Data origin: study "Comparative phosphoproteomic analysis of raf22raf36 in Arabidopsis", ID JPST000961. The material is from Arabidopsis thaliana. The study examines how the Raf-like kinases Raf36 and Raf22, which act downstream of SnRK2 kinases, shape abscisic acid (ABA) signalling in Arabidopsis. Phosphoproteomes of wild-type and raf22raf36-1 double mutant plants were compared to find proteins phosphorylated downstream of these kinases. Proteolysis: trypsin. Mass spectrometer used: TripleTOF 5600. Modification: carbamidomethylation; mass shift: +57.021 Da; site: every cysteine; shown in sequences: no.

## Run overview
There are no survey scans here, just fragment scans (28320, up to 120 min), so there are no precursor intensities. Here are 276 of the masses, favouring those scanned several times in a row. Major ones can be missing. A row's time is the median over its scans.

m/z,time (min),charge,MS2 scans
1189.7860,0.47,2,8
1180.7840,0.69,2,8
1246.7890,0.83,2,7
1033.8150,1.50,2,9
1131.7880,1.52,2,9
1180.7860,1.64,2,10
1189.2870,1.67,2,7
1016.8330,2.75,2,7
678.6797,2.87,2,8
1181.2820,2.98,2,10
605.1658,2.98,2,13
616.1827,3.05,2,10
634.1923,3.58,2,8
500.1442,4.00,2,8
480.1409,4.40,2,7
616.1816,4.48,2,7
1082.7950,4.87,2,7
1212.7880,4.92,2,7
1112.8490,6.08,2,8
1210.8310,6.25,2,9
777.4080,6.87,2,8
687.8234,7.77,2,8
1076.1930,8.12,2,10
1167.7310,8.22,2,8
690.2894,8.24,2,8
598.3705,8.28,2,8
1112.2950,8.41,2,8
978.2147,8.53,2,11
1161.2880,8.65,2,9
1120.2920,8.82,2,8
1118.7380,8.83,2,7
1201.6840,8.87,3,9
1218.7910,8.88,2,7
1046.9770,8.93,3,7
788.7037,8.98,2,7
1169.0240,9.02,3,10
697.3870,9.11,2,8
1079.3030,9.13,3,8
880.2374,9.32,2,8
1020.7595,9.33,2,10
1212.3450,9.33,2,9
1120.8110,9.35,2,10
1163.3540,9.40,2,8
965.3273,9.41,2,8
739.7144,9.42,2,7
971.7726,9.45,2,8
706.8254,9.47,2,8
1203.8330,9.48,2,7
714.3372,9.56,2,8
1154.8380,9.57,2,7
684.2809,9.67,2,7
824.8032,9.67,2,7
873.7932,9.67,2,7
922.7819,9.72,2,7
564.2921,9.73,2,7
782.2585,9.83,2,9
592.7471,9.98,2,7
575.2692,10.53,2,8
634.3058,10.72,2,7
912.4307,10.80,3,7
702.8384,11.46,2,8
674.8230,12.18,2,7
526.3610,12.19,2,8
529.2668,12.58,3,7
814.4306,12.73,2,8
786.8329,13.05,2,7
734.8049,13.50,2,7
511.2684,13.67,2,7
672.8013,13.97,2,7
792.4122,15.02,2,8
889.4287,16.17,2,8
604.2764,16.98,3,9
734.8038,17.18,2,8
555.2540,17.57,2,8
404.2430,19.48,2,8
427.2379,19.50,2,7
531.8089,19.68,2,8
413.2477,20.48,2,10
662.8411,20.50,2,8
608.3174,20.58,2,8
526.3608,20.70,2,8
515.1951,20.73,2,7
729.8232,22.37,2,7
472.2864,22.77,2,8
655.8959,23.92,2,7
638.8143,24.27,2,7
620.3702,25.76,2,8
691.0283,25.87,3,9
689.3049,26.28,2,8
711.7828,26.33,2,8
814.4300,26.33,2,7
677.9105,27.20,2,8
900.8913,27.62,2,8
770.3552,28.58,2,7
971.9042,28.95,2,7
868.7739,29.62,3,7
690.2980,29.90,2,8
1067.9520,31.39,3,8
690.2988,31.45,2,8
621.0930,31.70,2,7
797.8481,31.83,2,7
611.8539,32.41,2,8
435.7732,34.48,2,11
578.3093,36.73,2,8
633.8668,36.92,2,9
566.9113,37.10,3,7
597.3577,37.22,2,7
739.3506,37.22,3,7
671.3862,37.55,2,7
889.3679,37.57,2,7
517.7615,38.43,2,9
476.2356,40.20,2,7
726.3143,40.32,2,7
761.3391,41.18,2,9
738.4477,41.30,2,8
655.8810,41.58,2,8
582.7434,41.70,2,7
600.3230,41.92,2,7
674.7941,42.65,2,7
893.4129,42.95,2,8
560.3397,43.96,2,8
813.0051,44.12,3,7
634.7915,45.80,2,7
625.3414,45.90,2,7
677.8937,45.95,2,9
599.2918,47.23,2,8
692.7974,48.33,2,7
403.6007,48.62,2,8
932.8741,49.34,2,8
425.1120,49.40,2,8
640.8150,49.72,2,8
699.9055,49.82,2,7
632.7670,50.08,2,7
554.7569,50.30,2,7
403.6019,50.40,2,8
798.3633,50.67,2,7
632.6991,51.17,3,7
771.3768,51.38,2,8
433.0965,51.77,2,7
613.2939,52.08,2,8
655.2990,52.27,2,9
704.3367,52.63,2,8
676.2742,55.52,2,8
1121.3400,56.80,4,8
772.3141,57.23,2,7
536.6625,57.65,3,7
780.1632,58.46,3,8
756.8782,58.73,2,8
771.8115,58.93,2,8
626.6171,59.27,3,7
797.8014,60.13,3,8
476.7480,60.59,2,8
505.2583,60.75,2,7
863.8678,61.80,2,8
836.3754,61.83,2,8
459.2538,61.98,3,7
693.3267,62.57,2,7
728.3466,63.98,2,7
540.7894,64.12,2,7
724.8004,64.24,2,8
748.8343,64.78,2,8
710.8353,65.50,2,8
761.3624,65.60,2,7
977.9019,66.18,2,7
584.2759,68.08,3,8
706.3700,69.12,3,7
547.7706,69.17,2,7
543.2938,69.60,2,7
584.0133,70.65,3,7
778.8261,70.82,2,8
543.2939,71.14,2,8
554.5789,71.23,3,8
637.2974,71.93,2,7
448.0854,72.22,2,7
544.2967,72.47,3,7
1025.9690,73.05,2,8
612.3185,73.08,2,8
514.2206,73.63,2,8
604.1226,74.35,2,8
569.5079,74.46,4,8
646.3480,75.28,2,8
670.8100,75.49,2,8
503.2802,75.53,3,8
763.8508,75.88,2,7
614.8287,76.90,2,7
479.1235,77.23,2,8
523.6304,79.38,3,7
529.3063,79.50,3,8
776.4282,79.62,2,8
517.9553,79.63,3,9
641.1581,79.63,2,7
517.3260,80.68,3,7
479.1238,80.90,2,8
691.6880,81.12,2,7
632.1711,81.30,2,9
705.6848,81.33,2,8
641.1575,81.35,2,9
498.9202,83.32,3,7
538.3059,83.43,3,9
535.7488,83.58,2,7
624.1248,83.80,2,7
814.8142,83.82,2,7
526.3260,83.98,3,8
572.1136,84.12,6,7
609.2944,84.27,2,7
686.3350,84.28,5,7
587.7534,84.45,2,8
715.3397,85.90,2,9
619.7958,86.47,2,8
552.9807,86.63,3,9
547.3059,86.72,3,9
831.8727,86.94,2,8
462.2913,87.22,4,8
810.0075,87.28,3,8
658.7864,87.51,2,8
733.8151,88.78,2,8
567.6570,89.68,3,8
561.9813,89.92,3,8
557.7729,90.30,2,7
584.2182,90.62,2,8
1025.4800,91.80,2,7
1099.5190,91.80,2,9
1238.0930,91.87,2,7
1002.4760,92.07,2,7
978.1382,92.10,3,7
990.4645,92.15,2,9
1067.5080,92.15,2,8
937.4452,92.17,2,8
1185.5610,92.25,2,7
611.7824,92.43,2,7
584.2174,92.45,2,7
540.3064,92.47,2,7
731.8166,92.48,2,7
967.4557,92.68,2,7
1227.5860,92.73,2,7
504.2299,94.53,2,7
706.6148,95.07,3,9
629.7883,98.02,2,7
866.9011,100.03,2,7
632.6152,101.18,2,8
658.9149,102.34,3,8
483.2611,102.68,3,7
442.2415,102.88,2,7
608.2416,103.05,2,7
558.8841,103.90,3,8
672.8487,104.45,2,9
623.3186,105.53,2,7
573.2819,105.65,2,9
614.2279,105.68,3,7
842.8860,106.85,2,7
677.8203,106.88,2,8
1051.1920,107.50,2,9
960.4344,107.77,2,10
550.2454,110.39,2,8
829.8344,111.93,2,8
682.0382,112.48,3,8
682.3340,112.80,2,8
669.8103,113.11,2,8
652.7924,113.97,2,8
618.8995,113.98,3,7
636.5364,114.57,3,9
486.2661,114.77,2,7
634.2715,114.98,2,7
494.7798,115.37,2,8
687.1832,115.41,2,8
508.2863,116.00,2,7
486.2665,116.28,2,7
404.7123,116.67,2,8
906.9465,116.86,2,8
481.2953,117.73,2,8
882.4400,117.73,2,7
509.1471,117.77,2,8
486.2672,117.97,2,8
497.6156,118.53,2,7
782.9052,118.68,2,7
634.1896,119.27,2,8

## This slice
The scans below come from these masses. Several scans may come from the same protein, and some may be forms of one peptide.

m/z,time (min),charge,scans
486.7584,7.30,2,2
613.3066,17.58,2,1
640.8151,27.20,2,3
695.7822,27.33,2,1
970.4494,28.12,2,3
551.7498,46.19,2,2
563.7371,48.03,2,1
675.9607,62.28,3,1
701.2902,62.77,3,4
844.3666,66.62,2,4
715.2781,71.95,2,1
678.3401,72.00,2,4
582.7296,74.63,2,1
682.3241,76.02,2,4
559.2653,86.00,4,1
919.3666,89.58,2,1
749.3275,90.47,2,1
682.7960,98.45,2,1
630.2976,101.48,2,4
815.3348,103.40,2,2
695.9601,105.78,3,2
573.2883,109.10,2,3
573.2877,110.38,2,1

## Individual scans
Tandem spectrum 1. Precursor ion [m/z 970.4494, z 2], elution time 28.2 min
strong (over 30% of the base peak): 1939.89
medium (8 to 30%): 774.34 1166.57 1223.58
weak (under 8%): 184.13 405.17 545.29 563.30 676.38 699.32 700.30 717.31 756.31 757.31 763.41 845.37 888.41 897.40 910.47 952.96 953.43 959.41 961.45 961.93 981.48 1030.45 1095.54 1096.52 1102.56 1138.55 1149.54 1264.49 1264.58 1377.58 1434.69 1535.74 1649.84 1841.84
Likeliest peptide: HTGPGILSM[+15.9949]ANAGPNTNGSQ (99%)
Interpreted peaks:
405.17  y4
545.29  b6-H2O
563.30  b6
676.38  b7
699.32  y7-H2O
700.30  y7-NH3
717.31  y7
757.31  y8-NH3
763.41  b8
774.34  y8
845.37  y9
888.41  b19-H2O²⁺
897.40  b19²⁺
959.41  y10
961.45  precursor-H2O²⁺
961.93  precursor-NH3²⁺
981.48  b10
1030.45  y11
1095.54  b11
1102.56  b12-CH4SO
1149.54  b12-NH3
1166.57  b12
1223.58  b13
1377.58  y14
1434.69  b15
1535.74  b16
1939.89  precursor

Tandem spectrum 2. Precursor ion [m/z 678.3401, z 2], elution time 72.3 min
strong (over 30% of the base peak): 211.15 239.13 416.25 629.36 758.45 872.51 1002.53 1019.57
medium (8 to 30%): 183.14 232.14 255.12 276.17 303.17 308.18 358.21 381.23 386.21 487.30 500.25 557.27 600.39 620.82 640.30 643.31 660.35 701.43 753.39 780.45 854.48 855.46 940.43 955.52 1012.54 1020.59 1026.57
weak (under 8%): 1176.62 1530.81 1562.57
Likeliest peptide: no peptide assigned

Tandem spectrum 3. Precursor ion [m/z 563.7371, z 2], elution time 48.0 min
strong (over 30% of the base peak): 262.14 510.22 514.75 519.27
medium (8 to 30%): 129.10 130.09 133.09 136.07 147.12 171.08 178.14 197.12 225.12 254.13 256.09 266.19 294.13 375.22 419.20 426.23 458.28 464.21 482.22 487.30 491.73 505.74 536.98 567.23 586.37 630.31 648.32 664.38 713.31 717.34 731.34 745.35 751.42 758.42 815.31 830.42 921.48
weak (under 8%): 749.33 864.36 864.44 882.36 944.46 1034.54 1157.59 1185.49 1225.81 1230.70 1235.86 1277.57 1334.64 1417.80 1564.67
Likeliest peptide: [-17.0265]-QSLS[+79.9663]EGSLDK (99%)
Interpreted peaks:
147.12  y1
262.14  y2
375.22  y3
510.22  b5-H3PO4
514.75  precursor-H3PO4²⁺
519.27  y5
567.23  b6-H3PO4
630.31  y6-H2O
648.32  y6
717.34  y7-H3PO4
815.31  y7
830.42  y8-H3PO4

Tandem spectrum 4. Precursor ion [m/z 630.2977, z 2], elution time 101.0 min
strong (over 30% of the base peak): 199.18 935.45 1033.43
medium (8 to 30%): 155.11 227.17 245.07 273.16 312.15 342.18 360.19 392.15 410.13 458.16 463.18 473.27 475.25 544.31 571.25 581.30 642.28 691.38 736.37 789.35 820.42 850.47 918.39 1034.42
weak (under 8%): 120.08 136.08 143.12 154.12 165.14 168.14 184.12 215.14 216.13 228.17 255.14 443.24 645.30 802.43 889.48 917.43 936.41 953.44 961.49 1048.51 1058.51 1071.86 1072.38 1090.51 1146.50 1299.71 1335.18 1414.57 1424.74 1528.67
Likeliest peptide: LIDEFALSGS[+79.9663]K (98%)
Interpreted peaks:
199.18  a2
216.13  y2-H3PO4
227.17  b2
245.07  DE internal
273.16  y3-H3PO4
360.19  y4-H3PO4
392.15  DEF internal
458.16  y4
463.18  DEFA internal
473.27  y5-H3PO4
544.31  y6-H3PO4
571.25  y5
581.30  precursor-H3PO4²⁺
642.28  y6
691.38  y7-H3PO4
789.35  y7
802.43  b7
820.42  y8-H3PO4
889.48  b8
918.39  y8
935.45  y9-H3PO4
1033.43  y9
1048.51  y10-H3PO4
1146.50  y10

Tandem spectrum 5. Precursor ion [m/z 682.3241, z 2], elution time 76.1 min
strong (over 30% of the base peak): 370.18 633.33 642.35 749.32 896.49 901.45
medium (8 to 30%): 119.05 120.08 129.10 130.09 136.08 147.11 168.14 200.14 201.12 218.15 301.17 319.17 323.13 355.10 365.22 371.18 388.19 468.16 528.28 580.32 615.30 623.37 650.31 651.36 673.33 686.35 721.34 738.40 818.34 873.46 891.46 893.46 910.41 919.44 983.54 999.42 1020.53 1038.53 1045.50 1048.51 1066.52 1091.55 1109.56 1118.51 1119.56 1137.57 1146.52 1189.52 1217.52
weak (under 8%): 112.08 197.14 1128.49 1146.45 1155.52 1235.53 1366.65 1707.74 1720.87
Likeliest peptide: GSRS[+79.9663]PLASYFAK (98%)
Interpreted peaks:
120.08  F immonium
129.10  y1-H2O
130.09  y1-NH3
136.08  Y immonium
147.11  y1
201.12  y2-NH3
218.15  y2
301.17  b3
365.22  y3
370.18  b4-H3PO4
468.16  b4
528.28  y4
580.32  b6-H3PO4
633.33  precursor-H3PO4²⁺
651.36  b7-H3PO4
686.35  y6
721.34  a7
738.40  b8-H3PO4
749.32  b7
818.34  b8-H2O
896.49  y8
901.45  b9-H3PO4
999.42  b9
1048.51  b10-H3PO4
1118.51  a10
1119.56  b11-H3PO4
1128.49  b10-H2O
1146.52  b10
1217.52  b11

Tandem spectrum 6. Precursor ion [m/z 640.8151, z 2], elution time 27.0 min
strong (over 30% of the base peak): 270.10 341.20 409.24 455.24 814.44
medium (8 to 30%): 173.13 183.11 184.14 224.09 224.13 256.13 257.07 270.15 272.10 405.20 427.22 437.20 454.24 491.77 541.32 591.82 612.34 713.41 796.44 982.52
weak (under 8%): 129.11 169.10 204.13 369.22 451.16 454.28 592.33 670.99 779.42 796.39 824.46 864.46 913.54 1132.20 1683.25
Likeliest peptide: SLS[+79.9663]VTTASLHGK (65%); alternatively S[+79.9663]LSVTTASLHGK (35%)
Interpreted peaks under the best match:
129.11  y1-H2O
173.13  a2
183.11  b2-H2O
270.15  b3-H3PO4
341.20  y3
369.22  b4-H3PO4
454.28  y4
491.77  y10-H3PO4²⁺
541.32  y5
591.82  precursor-H3PO4²⁺
612.34  y6
713.41  y7
796.44  y8-H2O
814.44  y8
913.54  y9
982.52  y10-H3PO4

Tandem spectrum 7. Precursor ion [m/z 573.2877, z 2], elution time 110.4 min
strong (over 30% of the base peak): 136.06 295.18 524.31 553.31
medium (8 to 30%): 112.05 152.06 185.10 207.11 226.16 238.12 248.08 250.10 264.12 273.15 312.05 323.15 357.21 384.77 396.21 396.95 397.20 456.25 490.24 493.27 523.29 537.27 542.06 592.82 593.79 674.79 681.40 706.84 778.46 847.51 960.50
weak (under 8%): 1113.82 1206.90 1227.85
Likeliest peptide: S[+79.9663]LSPKPPSPR (45%); alternatively SLS[+79.9663]PKPPSPR (45%)
Interpreted peaks under the best match:
456.25  y4
553.31  y5
681.40  y6
778.46  y7

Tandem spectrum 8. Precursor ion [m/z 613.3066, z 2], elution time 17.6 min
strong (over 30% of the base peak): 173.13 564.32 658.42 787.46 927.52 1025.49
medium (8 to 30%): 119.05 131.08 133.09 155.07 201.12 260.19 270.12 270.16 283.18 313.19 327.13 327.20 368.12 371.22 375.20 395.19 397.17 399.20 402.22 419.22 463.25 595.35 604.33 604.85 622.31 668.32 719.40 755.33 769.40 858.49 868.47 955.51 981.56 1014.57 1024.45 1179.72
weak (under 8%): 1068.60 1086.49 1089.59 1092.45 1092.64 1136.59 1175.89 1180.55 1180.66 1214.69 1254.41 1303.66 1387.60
Likeliest peptide: SIS[+79.9663]AEGLDLLK (99%)
Interpreted peaks:
173.13  a2
201.12  b2
260.19  y2
368.12  b3
564.32  precursor-H3PO4²⁺
658.42  y6
787.46  y7
858.49  y8
927.52  y9-H3PO4
1025.49  y9

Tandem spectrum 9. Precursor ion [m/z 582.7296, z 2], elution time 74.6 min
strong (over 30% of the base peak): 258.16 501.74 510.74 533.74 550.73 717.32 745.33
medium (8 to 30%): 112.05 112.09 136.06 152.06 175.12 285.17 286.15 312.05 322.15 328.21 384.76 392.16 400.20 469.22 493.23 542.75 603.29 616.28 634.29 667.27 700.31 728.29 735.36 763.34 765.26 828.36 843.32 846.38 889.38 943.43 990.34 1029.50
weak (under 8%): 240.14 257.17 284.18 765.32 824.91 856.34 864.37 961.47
Likeliest peptide: RQDS[+79.9663]FEM[+15.9949]R (99%)
Interpreted peaks:
112.09  R-NH3 immonium
175.12  y1
257.17  a2
258.16  y2-CH4SO
285.17  b2
322.15  y2
400.20  b3
469.22  b4-H3PO4
533.74  precursor-H3PO4²⁺
550.73  precursor-CH4SO²⁺
616.28  b5-H3PO4
745.33  b6-H3PO4
765.26  y5
990.34  b7

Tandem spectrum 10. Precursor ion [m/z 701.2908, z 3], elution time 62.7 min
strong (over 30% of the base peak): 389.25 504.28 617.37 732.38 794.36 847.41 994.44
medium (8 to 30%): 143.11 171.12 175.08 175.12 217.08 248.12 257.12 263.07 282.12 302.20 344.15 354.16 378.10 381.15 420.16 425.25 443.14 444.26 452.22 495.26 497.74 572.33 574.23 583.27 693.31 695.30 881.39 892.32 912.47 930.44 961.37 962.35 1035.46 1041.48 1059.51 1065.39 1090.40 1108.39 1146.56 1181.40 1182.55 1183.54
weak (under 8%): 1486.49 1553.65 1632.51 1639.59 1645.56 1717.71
Likeliest peptide: AVGSHCS[+79.9663]LSEM[+15.9949]DDLDLTR (80%); alternatively AVGS[+79.9663]HCSLSEM[+15.9949]DDLDLTR (15%)
Interpreted peaks under the best match:
171.12  b2
175.12  y1
263.07  M[+15.9949]D internal
282.12  GSH internal
344.15  DDL internal
389.25  y3
452.22  b5
497.74  y8²⁺
504.28  y4
617.37  y5
732.38  y6
794.36  b8-H3PO4
847.41  y7
881.39  b9-H3PO4
892.32  b8
930.44  y8-CH4SO
961.37  b9-H2O
994.44  y8
1090.40  b10-H2O
1108.39  b10

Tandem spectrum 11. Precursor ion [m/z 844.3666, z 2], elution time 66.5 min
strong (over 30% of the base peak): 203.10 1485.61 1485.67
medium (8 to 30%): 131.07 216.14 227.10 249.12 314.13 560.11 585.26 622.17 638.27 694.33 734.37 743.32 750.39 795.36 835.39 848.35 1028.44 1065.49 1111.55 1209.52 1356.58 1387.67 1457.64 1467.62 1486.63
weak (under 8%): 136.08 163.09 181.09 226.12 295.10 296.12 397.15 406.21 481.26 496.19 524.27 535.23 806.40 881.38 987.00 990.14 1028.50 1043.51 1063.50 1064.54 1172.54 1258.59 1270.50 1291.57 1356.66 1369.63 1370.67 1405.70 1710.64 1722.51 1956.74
Likeliest peptide: SKT[+79.9663]PEPQPTYFEPS (60%); alternatively S[+79.9663]KTPEPQPTYFEPS (40%)
Interpreted peaks under the best match:
136.08  Y immonium
203.10  y2
226.12  PQ internal
314.13  y3-H2O
694.33  b12-H3PO4²⁺
743.32  y6
848.35  b7
1028.44  b9-H2O
1065.49  y9
1111.55  b10-H3PO4
1209.52  b10
1258.59  b11-H3PO4
1291.57  y11
1356.58  b11
1467.62  b12-H2O

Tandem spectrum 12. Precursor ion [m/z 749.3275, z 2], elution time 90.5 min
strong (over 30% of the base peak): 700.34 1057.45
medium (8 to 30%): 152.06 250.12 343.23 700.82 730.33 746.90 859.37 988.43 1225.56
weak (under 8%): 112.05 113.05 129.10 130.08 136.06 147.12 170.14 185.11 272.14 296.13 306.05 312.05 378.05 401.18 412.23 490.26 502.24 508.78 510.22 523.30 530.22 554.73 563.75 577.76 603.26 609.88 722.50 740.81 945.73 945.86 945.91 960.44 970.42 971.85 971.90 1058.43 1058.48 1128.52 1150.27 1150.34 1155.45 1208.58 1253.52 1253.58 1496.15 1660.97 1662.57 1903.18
Likeliest peptide: RDEETVEES[+79.9663]PVK (99%)
Interpreted peaks:
129.10  y1-H2O
130.08  y1-NH3
343.23  y3
401.18  b3
530.22  b4
577.76  b10-H3PO4²⁺
700.34  precursor-H3PO4²⁺
730.33  b6
740.81  precursor-NH3²⁺
859.37  b7
970.42  b8-H2O
988.43  b8
1057.45  b9-H3PO4
1253.58  b11-H3PO4

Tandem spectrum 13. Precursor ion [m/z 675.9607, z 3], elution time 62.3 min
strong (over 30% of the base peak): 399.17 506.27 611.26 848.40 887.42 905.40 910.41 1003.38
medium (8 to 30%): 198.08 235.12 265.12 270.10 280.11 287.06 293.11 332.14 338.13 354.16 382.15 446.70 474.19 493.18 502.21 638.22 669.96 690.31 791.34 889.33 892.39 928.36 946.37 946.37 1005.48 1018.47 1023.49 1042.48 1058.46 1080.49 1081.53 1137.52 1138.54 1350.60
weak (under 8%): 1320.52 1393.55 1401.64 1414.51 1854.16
Likeliest peptide: FNHPDPTTIGGTDS[+79.9663]PSFR (90%)
Interpreted peaks:
235.12  HP internal
382.15  b3-NH3
399.17  b3
446.70  b8-H2O²⁺
493.18  y9-H2O²⁺
506.27  y4
611.26  b5
669.96  precursor-H2O³⁺
690.31  y6-H3PO4
791.34  b7-H2O
848.40  y8-H3PO4
889.33  y7
892.39  b8-H2O
905.40  y9-H3PO4
910.41  b8
928.36  y8-H2O
946.37  y8
1003.38  y9
1005.48  b9-H2O
1018.47  y10-H3PO4
1023.49  b9
1080.49  b10
1137.52  b11

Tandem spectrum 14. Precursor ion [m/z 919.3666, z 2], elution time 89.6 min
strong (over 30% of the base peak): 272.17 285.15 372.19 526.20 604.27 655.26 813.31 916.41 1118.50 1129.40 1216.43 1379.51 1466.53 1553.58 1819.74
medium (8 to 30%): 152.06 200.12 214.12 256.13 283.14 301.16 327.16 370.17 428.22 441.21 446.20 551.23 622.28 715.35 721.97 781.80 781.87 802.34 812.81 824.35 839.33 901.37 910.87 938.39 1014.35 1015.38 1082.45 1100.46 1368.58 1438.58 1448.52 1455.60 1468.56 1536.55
Likeliest peptide: AAAASSYSDNSGTESS[+79.9663]PR (90%); alternatively AAAASSYSDNSGTES[+79.9663]SPR (5%)
Interpreted peaks under the best match:
214.12  b3
272.17  y2
285.15  b4
372.19  b5
428.22  y4-H3PO4
441.21  b6-H2O
526.20  y4
604.27  b7-H2O
622.28  b7
655.26  y5
715.35  y7-H3PO4
812.81  y15²⁺
813.31  y7
824.35  b9
839.33  y16-H2O²⁺
910.87  precursor-NH3²⁺
916.41  y9-H3PO4
938.39  b10
1082.45  b12
1129.40  y10
1216.43  y11
1368.58  y13-H3PO4
1379.51  y12
1448.52  y13-H2O
1455.60  y14-H3PO4
1466.53  y13
1468.56  b16-H3PO4
1536.55  y14-NH3
1553.58  y14

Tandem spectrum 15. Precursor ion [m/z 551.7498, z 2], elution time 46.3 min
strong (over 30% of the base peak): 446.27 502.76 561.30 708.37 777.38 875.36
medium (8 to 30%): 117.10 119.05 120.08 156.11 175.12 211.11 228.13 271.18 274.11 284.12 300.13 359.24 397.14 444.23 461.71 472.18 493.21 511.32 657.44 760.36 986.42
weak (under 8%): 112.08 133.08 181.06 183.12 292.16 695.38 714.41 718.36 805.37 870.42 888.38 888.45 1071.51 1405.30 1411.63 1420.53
Likeliest peptide: VQS[+79.9663]FDSAIR (99%)
Interpreted peaks:
120.08  F immonium
175.12  y1
211.11  b2-NH3
228.13  b2
271.18  y2-NH3
359.24  y3
444.23  b4-H3PO4
446.27  y4
493.21  y8-H2O²⁺
502.76  precursor-H3PO4²⁺
561.30  y5
708.37  y6
777.38  y7-H3PO4
875.36  y7

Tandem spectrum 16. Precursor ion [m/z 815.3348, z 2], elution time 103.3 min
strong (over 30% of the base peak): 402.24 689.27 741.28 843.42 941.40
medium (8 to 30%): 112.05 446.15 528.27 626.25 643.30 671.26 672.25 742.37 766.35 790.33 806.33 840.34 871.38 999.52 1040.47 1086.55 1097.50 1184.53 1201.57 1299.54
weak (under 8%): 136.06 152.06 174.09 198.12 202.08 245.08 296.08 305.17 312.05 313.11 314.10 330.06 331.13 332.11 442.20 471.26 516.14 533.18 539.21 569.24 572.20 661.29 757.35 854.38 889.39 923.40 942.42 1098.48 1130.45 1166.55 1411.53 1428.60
Likeliest peptide: NSEDSGVTVDGS[+79.9663]PSAK (98%)
Interpreted peaks:
174.09  a2
202.08  b2
245.08  ED internal
313.11  b3-H2O
314.10  b3-NH3
331.13  b3
332.11  SED internal
402.24  y4
446.15  b4
471.26  y5-H3PO4
528.27  y6-H3PO4
533.18  b5
569.24  y5
572.20  b6-H2O
626.25  y6
643.30  y7-H3PO4
671.26  b7-H2O
672.25  b7-NH3
689.27  b7
741.28  y7
742.37  y8-H3PO4
766.35  precursor-H3PO4²⁺
790.33  b8
806.33  precursor-H2O²⁺
840.34  y8
843.42  y9-H3PO4
871.38  b9-H2O
889.39  b9
923.40  y9-H2O
941.40  y9
999.52  y11-H3PO4
1040.47  y10
1086.55  y12-H3PO4
1097.50  y11
1130.45  b12-H3PO4
1184.53  y12
1201.57  y13-H3PO4
1299.54  y13
1428.60  y14

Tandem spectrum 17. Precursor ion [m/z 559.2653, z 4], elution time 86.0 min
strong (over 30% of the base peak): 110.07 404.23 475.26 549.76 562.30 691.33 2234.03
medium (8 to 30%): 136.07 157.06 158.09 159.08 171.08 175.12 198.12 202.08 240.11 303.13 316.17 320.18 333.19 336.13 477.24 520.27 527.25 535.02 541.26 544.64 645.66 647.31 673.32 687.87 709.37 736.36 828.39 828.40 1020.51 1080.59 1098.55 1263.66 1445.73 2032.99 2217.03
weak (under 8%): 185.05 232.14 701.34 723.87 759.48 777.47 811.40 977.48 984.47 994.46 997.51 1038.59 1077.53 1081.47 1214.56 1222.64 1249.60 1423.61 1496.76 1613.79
Likeliest peptide: SNTSDTRPRT[+79.9663]PIHESAATGR (85%); alternatively SNTS[+79.9663]DTRPRTPIHESAATGR (5%)
Interpreted peaks under the best match:
110.07  H immonium
158.09  y1-NH3
159.08  SA internal
175.12  y1
185.05  b2-NH3
202.08  b2
232.14  y2
303.13  b3
316.17  y3-NH3
333.19  y3
404.23  y4
475.26  y5
549.76  b10-H3PO4²⁺
562.30  y6
673.32  y7-H2O
687.87  y13-H3PO4²⁺
691.33  y7
828.40  y8
1020.51  y10-H2O
1445.73  b13-H3PO4
2032.99  y18
2234.03  precursor

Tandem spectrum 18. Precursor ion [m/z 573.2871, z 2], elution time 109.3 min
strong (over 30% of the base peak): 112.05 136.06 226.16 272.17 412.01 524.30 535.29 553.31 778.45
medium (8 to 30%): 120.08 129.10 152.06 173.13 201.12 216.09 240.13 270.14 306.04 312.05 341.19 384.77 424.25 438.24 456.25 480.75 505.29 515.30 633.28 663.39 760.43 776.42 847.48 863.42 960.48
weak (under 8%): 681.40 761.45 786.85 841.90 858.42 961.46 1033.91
Likeliest peptide: SLS[+79.9663]PKPPSPR (98%)
Interpreted peaks:
173.13  a2
201.12  b2
270.14  b3-H3PO4
272.17  y2
424.25  y8-H3PO4²⁺
438.24  y4-H2O
456.25  y4
524.30  precursor-H3PO4²⁺
535.29  y5-H2O
553.31  y5
663.39  y6-H2O
681.40  y6
776.42  b8-H3PO4
778.45  y7
847.48  y8-H3PO4

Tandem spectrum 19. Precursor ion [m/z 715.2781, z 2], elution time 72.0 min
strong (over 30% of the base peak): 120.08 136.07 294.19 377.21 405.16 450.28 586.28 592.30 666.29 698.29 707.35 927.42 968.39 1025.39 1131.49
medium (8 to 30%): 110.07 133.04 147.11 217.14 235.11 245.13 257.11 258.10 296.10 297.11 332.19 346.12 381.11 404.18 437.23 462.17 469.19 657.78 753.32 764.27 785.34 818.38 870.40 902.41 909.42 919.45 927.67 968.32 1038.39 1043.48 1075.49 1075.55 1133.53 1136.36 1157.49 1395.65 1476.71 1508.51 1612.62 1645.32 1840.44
Likeliest peptide: CPFGYDSQT[+79.9663]FK (80%); alternatively CPFGYDS[+79.9663]QTFK (20%)
Interpreted peaks under the best match:
120.08  F immonium
133.04  a1
147.11  y1
258.10  b2
294.19  y2
377.21  y3-H3PO4
405.16  b3
462.17  b4
586.28  y10-H3PO4²⁺
592.30  y5-H3PO4
666.29  precursor-H3PO4²⁺
707.35  y6-H3PO4
870.40  y7-H3PO4
927.42  y8-H3PO4
968.39  y7
1025.39  y8
1038.39  b9-H3PO4
1136.36  b9

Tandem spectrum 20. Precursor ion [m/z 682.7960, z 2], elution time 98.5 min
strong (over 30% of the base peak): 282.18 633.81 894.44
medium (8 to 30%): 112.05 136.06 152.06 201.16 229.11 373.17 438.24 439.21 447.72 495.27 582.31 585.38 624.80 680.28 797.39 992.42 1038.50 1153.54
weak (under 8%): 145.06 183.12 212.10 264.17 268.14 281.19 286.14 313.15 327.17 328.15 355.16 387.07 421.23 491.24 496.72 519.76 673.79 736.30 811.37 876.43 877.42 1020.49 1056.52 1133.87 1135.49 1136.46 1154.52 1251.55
Likeliest peptide: LDGSPNTSGPPS[+79.9663]R (98%)
Interpreted peaks:
145.06  GS internal
212.10  PN internal
229.11  b2
286.14  b3
355.16  b4-H2O
373.17  b4
438.24  y4-H3PO4
447.72  y9-H3PO4²⁺
491.24  y10-H3PO4²⁺
495.27  y5-H3PO4
496.72  y9²⁺
519.76  y11-H3PO4²⁺
582.31  y6-H3PO4
633.81  precursor-H3PO4²⁺
673.79  precursor-H2O²⁺
680.28  y6
797.39  y8-H3PO4
811.37  b9-H2O
894.44  y9-H3PO4
992.42  y9
1038.50  y11-H3PO4
1136.46  y11
1153.54  y12-H3PO4

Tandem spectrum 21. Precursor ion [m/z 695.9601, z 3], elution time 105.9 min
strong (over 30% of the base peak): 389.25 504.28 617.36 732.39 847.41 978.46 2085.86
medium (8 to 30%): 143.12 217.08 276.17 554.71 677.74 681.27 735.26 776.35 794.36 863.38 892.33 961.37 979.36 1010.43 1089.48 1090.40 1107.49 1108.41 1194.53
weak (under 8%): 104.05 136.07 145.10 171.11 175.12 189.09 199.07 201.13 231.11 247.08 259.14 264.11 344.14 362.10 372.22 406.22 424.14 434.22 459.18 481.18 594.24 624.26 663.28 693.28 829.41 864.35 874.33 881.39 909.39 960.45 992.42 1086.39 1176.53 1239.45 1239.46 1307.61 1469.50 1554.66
Likeliest peptide: AVGS[+79.9663]HCSLSEMDDLDLTR (99%)
Interpreted peaks:
104.05  M immonium
143.12  a2
171.11  b2
175.12  y1
201.13  SL internal
217.08  SE internal
259.14  y2-NH3
276.17  y2
344.14  DDL internal
362.10  MDD internal
372.22  y3-NH3
389.25  y3
434.22  b5-H3PO4
481.18  b9-H2O²⁺
504.28  y4
554.71  b10²⁺
594.24  b6-H3PO4
617.36  y5
677.74  b12²⁺
681.27  b7-H3PO4
732.39  y6
735.26  b13²⁺
794.36  b8-H3PO4
829.41  y7-H2O
847.41  y7
874.33  b8-H2O
881.39  b9-H3PO4
892.33  b8
909.39  y16-H3PO4²⁺
960.45  y8-H2O
961.37  b9-H2O
978.46  y8
979.36  b9
1010.43  b10-H3PO4
1089.48  y9-H2O
1090.40  b10-H2O
1107.49  y9
1108.41  b10
1176.53  y10-H2O
1194.53  y10
1239.46  b11
1307.61  y11
1469.50  b13
1554.66  y13
2085.86  precursor

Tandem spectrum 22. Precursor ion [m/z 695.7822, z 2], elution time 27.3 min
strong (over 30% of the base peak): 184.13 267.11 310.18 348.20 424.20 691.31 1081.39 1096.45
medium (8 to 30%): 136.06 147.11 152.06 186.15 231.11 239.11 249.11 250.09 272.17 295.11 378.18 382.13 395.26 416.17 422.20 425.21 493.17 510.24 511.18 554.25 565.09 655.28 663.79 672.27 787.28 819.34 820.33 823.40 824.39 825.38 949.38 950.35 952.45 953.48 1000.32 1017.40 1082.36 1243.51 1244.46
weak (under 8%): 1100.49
Likeliest peptide: M[+15.9949]FFEEHEDYK (99%)
Interpreted peaks:
147.11  y1
267.11  a2
295.11  b2
310.18  y2
382.13  HED internal
425.21  y3
554.25  y4
691.31  y5
820.33  y6
949.38  y7
1081.39  b8
1096.45  y8
1243.51  y9
1244.46  b9

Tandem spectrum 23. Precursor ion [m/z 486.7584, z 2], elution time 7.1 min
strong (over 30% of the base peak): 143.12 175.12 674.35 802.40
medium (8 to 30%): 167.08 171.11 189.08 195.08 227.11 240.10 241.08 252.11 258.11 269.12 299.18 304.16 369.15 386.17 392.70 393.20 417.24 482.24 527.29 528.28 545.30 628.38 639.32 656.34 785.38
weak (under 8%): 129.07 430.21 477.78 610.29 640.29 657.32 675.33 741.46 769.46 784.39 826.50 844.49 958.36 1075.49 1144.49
Likeliest peptide: GIQEQLER (99%)
Interpreted peaks:
143.12  a2
171.11  b2
175.12  y1
299.18  b3
304.16  y2
386.17  QEQ internal
392.70  y6-H2O²⁺
393.20  y6-NH3²⁺
417.24  y3
527.29  y4-H2O
528.28  y4-NH3
545.30  y4
656.34  y5-H2O
657.32  y5-NH3
674.35  y5
784.39  y6-H2O
785.38  y6-NH3
802.40  y6

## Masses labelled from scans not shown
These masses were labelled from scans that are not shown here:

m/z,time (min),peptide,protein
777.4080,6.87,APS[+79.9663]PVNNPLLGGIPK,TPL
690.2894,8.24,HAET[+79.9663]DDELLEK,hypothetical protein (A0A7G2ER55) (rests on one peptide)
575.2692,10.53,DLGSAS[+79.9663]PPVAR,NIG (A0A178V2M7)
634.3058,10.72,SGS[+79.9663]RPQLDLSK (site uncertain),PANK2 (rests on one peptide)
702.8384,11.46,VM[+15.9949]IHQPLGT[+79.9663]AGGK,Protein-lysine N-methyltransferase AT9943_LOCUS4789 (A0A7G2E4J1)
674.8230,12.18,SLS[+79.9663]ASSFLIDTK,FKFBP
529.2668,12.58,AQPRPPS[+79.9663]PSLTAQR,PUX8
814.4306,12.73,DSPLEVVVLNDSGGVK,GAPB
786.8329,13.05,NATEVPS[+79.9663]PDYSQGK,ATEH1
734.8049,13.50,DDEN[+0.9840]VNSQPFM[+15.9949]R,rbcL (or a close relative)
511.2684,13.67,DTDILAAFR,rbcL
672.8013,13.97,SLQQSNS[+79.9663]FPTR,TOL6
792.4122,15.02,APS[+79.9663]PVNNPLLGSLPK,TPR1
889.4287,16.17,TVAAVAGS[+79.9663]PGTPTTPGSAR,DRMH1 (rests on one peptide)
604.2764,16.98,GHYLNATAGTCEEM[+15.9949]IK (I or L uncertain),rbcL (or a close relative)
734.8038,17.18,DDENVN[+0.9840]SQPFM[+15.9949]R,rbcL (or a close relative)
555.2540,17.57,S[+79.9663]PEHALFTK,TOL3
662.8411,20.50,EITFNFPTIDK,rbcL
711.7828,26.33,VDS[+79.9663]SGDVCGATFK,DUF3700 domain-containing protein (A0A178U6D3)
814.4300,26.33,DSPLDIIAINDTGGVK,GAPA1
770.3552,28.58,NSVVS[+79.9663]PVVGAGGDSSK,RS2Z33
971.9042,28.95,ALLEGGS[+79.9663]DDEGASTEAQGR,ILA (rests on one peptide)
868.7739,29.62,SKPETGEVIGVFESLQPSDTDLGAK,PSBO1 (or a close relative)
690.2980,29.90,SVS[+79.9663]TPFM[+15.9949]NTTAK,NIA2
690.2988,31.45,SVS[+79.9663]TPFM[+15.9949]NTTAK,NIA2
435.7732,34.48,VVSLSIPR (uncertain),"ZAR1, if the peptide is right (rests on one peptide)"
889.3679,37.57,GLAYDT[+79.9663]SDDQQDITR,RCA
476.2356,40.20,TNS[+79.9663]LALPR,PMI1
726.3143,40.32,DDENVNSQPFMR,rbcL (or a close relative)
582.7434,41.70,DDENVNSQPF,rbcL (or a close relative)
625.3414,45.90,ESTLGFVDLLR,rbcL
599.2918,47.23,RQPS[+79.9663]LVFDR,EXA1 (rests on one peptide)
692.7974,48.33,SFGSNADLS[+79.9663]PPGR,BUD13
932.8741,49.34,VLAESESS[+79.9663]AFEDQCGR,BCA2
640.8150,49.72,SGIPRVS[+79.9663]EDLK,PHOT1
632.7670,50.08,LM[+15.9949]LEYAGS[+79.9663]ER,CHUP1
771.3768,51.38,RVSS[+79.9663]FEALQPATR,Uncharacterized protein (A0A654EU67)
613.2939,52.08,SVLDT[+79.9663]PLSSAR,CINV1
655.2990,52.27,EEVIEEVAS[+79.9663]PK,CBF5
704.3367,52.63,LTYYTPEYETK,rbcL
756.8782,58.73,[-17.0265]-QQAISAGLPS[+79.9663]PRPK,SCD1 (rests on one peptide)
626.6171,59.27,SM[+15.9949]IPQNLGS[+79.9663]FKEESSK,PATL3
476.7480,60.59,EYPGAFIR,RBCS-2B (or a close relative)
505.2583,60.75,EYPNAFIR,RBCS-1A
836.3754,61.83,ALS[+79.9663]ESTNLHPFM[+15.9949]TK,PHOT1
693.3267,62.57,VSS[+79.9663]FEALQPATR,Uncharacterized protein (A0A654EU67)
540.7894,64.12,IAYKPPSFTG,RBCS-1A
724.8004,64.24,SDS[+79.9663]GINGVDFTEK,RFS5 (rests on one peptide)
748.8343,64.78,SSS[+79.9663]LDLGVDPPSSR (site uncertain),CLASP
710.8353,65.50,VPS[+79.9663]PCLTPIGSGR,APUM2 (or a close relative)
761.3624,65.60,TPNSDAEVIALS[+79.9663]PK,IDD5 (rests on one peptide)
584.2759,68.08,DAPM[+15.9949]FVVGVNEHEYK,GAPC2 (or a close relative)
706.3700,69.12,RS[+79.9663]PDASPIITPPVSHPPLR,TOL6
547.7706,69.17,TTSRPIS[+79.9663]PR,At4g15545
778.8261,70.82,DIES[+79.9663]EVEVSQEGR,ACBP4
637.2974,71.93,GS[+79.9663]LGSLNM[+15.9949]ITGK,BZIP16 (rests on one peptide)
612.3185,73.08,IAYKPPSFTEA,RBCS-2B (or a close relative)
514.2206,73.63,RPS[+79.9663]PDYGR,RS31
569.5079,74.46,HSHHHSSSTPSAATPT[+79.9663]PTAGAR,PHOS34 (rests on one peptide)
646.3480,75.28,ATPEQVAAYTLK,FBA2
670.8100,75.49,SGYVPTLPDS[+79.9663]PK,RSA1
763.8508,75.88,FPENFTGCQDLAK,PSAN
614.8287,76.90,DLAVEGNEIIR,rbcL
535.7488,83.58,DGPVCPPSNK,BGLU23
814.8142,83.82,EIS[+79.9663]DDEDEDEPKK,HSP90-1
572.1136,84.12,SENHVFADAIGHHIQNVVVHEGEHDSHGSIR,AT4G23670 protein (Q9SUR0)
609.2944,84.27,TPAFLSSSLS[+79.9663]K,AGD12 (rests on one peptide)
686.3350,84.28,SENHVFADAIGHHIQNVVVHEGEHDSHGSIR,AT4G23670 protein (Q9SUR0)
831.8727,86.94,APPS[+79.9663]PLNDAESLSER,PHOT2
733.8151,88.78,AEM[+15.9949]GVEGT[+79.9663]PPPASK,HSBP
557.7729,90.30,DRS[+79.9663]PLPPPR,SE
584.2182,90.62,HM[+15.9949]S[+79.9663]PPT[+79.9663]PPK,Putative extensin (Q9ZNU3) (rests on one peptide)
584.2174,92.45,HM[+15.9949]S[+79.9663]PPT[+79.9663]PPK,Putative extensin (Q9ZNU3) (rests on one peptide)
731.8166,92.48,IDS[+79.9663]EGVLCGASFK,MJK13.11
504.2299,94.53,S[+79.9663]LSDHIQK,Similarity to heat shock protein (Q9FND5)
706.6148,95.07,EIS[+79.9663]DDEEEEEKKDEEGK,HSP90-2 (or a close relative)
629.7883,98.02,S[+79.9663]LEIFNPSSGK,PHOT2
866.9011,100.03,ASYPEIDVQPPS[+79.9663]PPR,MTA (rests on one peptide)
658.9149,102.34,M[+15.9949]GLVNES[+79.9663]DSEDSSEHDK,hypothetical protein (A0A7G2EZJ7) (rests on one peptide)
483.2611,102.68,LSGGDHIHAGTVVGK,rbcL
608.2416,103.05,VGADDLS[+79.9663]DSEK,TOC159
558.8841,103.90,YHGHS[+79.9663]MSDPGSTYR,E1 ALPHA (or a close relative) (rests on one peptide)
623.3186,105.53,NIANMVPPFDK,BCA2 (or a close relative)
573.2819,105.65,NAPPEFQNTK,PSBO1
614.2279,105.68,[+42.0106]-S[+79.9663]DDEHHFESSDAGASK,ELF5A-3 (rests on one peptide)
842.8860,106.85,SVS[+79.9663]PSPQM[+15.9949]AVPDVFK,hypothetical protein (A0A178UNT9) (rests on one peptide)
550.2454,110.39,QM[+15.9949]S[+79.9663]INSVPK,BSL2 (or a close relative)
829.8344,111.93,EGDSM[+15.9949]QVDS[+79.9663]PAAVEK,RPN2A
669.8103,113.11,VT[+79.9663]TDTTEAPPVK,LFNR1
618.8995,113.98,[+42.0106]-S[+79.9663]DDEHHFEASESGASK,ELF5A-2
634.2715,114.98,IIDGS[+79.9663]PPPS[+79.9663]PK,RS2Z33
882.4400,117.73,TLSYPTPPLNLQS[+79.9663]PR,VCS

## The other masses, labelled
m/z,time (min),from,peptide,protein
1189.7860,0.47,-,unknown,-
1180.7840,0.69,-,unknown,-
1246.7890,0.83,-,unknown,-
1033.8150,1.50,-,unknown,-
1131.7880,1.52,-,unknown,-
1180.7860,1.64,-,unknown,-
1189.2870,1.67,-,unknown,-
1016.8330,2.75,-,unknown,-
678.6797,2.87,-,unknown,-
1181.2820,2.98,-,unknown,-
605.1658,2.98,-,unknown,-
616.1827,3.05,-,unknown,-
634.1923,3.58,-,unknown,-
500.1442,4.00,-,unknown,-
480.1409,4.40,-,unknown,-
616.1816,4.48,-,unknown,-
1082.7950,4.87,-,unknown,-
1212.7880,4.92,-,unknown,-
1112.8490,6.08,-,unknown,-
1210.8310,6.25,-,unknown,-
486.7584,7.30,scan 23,GIQEQLER,atpA
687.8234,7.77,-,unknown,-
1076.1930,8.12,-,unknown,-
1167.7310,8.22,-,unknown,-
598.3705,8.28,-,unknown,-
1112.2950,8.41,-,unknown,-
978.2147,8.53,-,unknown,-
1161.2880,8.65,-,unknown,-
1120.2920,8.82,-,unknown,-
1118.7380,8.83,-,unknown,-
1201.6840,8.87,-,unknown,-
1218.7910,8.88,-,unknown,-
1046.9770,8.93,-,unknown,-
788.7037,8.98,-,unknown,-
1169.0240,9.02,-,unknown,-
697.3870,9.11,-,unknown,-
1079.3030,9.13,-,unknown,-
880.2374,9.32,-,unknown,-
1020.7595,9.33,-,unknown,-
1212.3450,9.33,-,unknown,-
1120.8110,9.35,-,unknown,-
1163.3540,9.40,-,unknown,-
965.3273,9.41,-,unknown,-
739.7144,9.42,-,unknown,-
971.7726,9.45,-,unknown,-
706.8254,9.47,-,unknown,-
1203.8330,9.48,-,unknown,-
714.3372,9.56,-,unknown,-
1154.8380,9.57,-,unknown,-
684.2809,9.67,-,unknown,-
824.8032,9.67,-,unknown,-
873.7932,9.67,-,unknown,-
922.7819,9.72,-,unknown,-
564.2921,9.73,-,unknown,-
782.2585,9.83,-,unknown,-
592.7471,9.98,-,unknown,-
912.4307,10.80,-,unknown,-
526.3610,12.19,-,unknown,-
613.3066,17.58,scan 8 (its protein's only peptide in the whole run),SIS[+79.9663]AEGLDLLK,At3g51470 (rests on one peptide)
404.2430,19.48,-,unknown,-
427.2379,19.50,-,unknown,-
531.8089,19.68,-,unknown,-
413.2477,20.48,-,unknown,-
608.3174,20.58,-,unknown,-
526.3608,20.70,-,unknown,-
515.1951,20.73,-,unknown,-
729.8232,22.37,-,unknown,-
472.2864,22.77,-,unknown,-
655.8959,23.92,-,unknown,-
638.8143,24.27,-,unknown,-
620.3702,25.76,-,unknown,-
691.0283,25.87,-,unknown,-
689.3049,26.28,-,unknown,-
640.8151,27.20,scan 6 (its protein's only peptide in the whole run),SLS[+79.9663]VTTASLHGK (site uncertain),CBSCBSPB1 (rests on one peptide)
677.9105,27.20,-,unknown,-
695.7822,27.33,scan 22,M[+15.9949]FFEEHEDYK,LFNR1
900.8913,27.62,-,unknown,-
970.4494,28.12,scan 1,HTGPGILSM[+15.9949]ANAGPNTNGSQ,CYP20-3
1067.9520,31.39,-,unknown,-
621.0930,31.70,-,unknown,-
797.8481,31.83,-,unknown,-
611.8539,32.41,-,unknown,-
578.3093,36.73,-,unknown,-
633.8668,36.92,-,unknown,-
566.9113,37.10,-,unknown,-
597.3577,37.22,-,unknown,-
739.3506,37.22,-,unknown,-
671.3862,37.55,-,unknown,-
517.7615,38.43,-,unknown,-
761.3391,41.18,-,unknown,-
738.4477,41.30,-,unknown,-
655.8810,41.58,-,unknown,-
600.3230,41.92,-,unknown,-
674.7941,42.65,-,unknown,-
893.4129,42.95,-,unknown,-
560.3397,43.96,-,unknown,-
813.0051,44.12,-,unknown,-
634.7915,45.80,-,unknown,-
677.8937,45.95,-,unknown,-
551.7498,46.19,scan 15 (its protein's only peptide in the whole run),VQS[+79.9663]FDSAIR,FAB1C (rests on one peptide)
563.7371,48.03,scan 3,[-17.0265]-QSLS[+79.9663]EGSLDK,DRP2A (or a close relative)
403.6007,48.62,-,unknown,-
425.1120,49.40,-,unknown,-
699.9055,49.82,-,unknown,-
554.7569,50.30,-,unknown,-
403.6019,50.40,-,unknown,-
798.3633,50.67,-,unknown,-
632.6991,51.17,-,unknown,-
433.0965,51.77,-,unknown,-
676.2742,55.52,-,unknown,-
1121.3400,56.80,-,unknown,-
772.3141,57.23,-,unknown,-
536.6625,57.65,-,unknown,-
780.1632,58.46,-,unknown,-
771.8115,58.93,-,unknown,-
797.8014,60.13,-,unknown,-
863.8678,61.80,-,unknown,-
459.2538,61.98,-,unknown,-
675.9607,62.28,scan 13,FNHPDPTTIGGTDS[+79.9663]PSFR,hypothetical protein (A0A7G2EW72)
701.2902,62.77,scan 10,AVGSHCS[+79.9663]LSEM[+15.9949]DDLDLTR (site uncertain),CINV1
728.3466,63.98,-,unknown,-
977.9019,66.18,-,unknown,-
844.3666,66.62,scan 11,SKT[+79.9663]PEPQPTYFEPS (site uncertain),pEARLI 4
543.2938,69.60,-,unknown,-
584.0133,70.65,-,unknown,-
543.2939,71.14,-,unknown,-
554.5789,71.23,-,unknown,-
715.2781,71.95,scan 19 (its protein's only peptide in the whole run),CPFGYDSQT[+79.9663]FK (site uncertain),NCA1 (rests on one peptide)
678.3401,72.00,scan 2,unknown,-
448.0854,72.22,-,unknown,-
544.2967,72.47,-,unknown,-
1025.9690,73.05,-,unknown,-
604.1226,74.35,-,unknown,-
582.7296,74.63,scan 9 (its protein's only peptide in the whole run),RQDS[+79.9663]FEM[+15.9949]R,ABCB6 (or a close relative) (rests on one peptide)
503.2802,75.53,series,"likely an ethoxylated polymer, one of a series with steps of C2H4O",-
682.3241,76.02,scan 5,GSRS[+79.9663]PLASYFAK,pEARLI 4
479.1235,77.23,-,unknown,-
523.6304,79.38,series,"likely an ethoxylated polymer, one of a series with steps of C2H4O",-
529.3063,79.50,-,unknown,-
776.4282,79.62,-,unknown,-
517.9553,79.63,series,"likely an ethoxylated polymer, one of a series with steps of C2H4O",-
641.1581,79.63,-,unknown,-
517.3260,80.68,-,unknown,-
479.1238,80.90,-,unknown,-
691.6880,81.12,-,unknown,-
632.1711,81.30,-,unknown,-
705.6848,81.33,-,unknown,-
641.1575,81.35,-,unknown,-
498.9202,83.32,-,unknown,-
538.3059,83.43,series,"likely an ethoxylated polymer, one of a series with steps of C2H4O",-
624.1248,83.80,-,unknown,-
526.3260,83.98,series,"likely an ethoxylated polymer, one of a series with steps of C2H4O",-
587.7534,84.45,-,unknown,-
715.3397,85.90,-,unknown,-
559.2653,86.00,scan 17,SNTSDTRPRT[+79.9663]PIHESAATGR (site uncertain),pEARLI 4
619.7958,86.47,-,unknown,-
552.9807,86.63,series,"likely an ethoxylated polymer, one of a series with steps of C2H4O",-
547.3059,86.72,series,"likely an ethoxylated polymer, one of a series with steps of C2H4O",-
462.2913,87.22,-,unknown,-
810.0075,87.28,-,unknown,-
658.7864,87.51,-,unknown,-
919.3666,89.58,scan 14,AAAASSYSDNSGTESS[+79.9663]PR (site uncertain),DRP2A
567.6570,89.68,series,"likely an ethoxylated polymer, one of a series with steps of C2H4O",-
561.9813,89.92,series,"likely an ethoxylated polymer, one of a series with steps of C2H4O",-
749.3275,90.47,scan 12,RDEETVEES[+79.9663]PVK,RING/FYVE/PHD zinc finger superfamily protein (Q9C6P8)
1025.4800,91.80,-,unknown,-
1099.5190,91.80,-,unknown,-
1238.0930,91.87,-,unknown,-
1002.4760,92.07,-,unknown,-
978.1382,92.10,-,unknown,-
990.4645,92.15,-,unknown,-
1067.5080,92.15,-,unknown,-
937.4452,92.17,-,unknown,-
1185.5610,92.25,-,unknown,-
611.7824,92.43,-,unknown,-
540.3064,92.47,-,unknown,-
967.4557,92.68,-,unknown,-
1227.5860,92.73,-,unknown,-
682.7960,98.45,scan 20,LDGSPNTSGPPS[+79.9663]R,F14P22.230
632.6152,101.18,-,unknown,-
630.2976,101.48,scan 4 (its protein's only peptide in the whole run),LIDEFALSGS[+79.9663]K,NET2D (rests on one peptide)
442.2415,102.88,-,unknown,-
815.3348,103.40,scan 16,NSEDSGVTVDGS[+79.9663]PSAK,FKFBP
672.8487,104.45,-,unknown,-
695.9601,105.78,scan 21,AVGS[+79.9663]HCSLSEMDDLDLTR,CINV1
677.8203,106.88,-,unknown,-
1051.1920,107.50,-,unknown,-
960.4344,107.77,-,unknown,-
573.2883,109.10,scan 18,SLS[+79.9663]PKPPSPR,IQD14
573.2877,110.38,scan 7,S[+79.9663]LSPKPPSPR (site uncertain),IQD14
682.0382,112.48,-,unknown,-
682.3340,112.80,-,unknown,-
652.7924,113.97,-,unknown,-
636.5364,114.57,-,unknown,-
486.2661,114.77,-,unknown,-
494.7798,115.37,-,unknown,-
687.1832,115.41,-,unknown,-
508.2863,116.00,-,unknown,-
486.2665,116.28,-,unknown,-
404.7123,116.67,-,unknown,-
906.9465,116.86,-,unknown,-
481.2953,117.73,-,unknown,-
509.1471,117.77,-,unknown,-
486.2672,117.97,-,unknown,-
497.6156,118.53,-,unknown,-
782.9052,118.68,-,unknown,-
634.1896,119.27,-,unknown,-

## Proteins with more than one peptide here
- Scans 3 and 14: 2 peptides of Dynamin-2A (DRP2A, Q9SE83). These scans cover residues 709-718 and 822-839 of its 914 residues. 1 of the peptides could also come from a close relative.
- Scans 5, 11 and 17: 3 peptides of PEARLI 4 protein (pEARLI 4, Q39177). These scans cover residues 63-74, 195-214 and 314-327 of its 766 residues.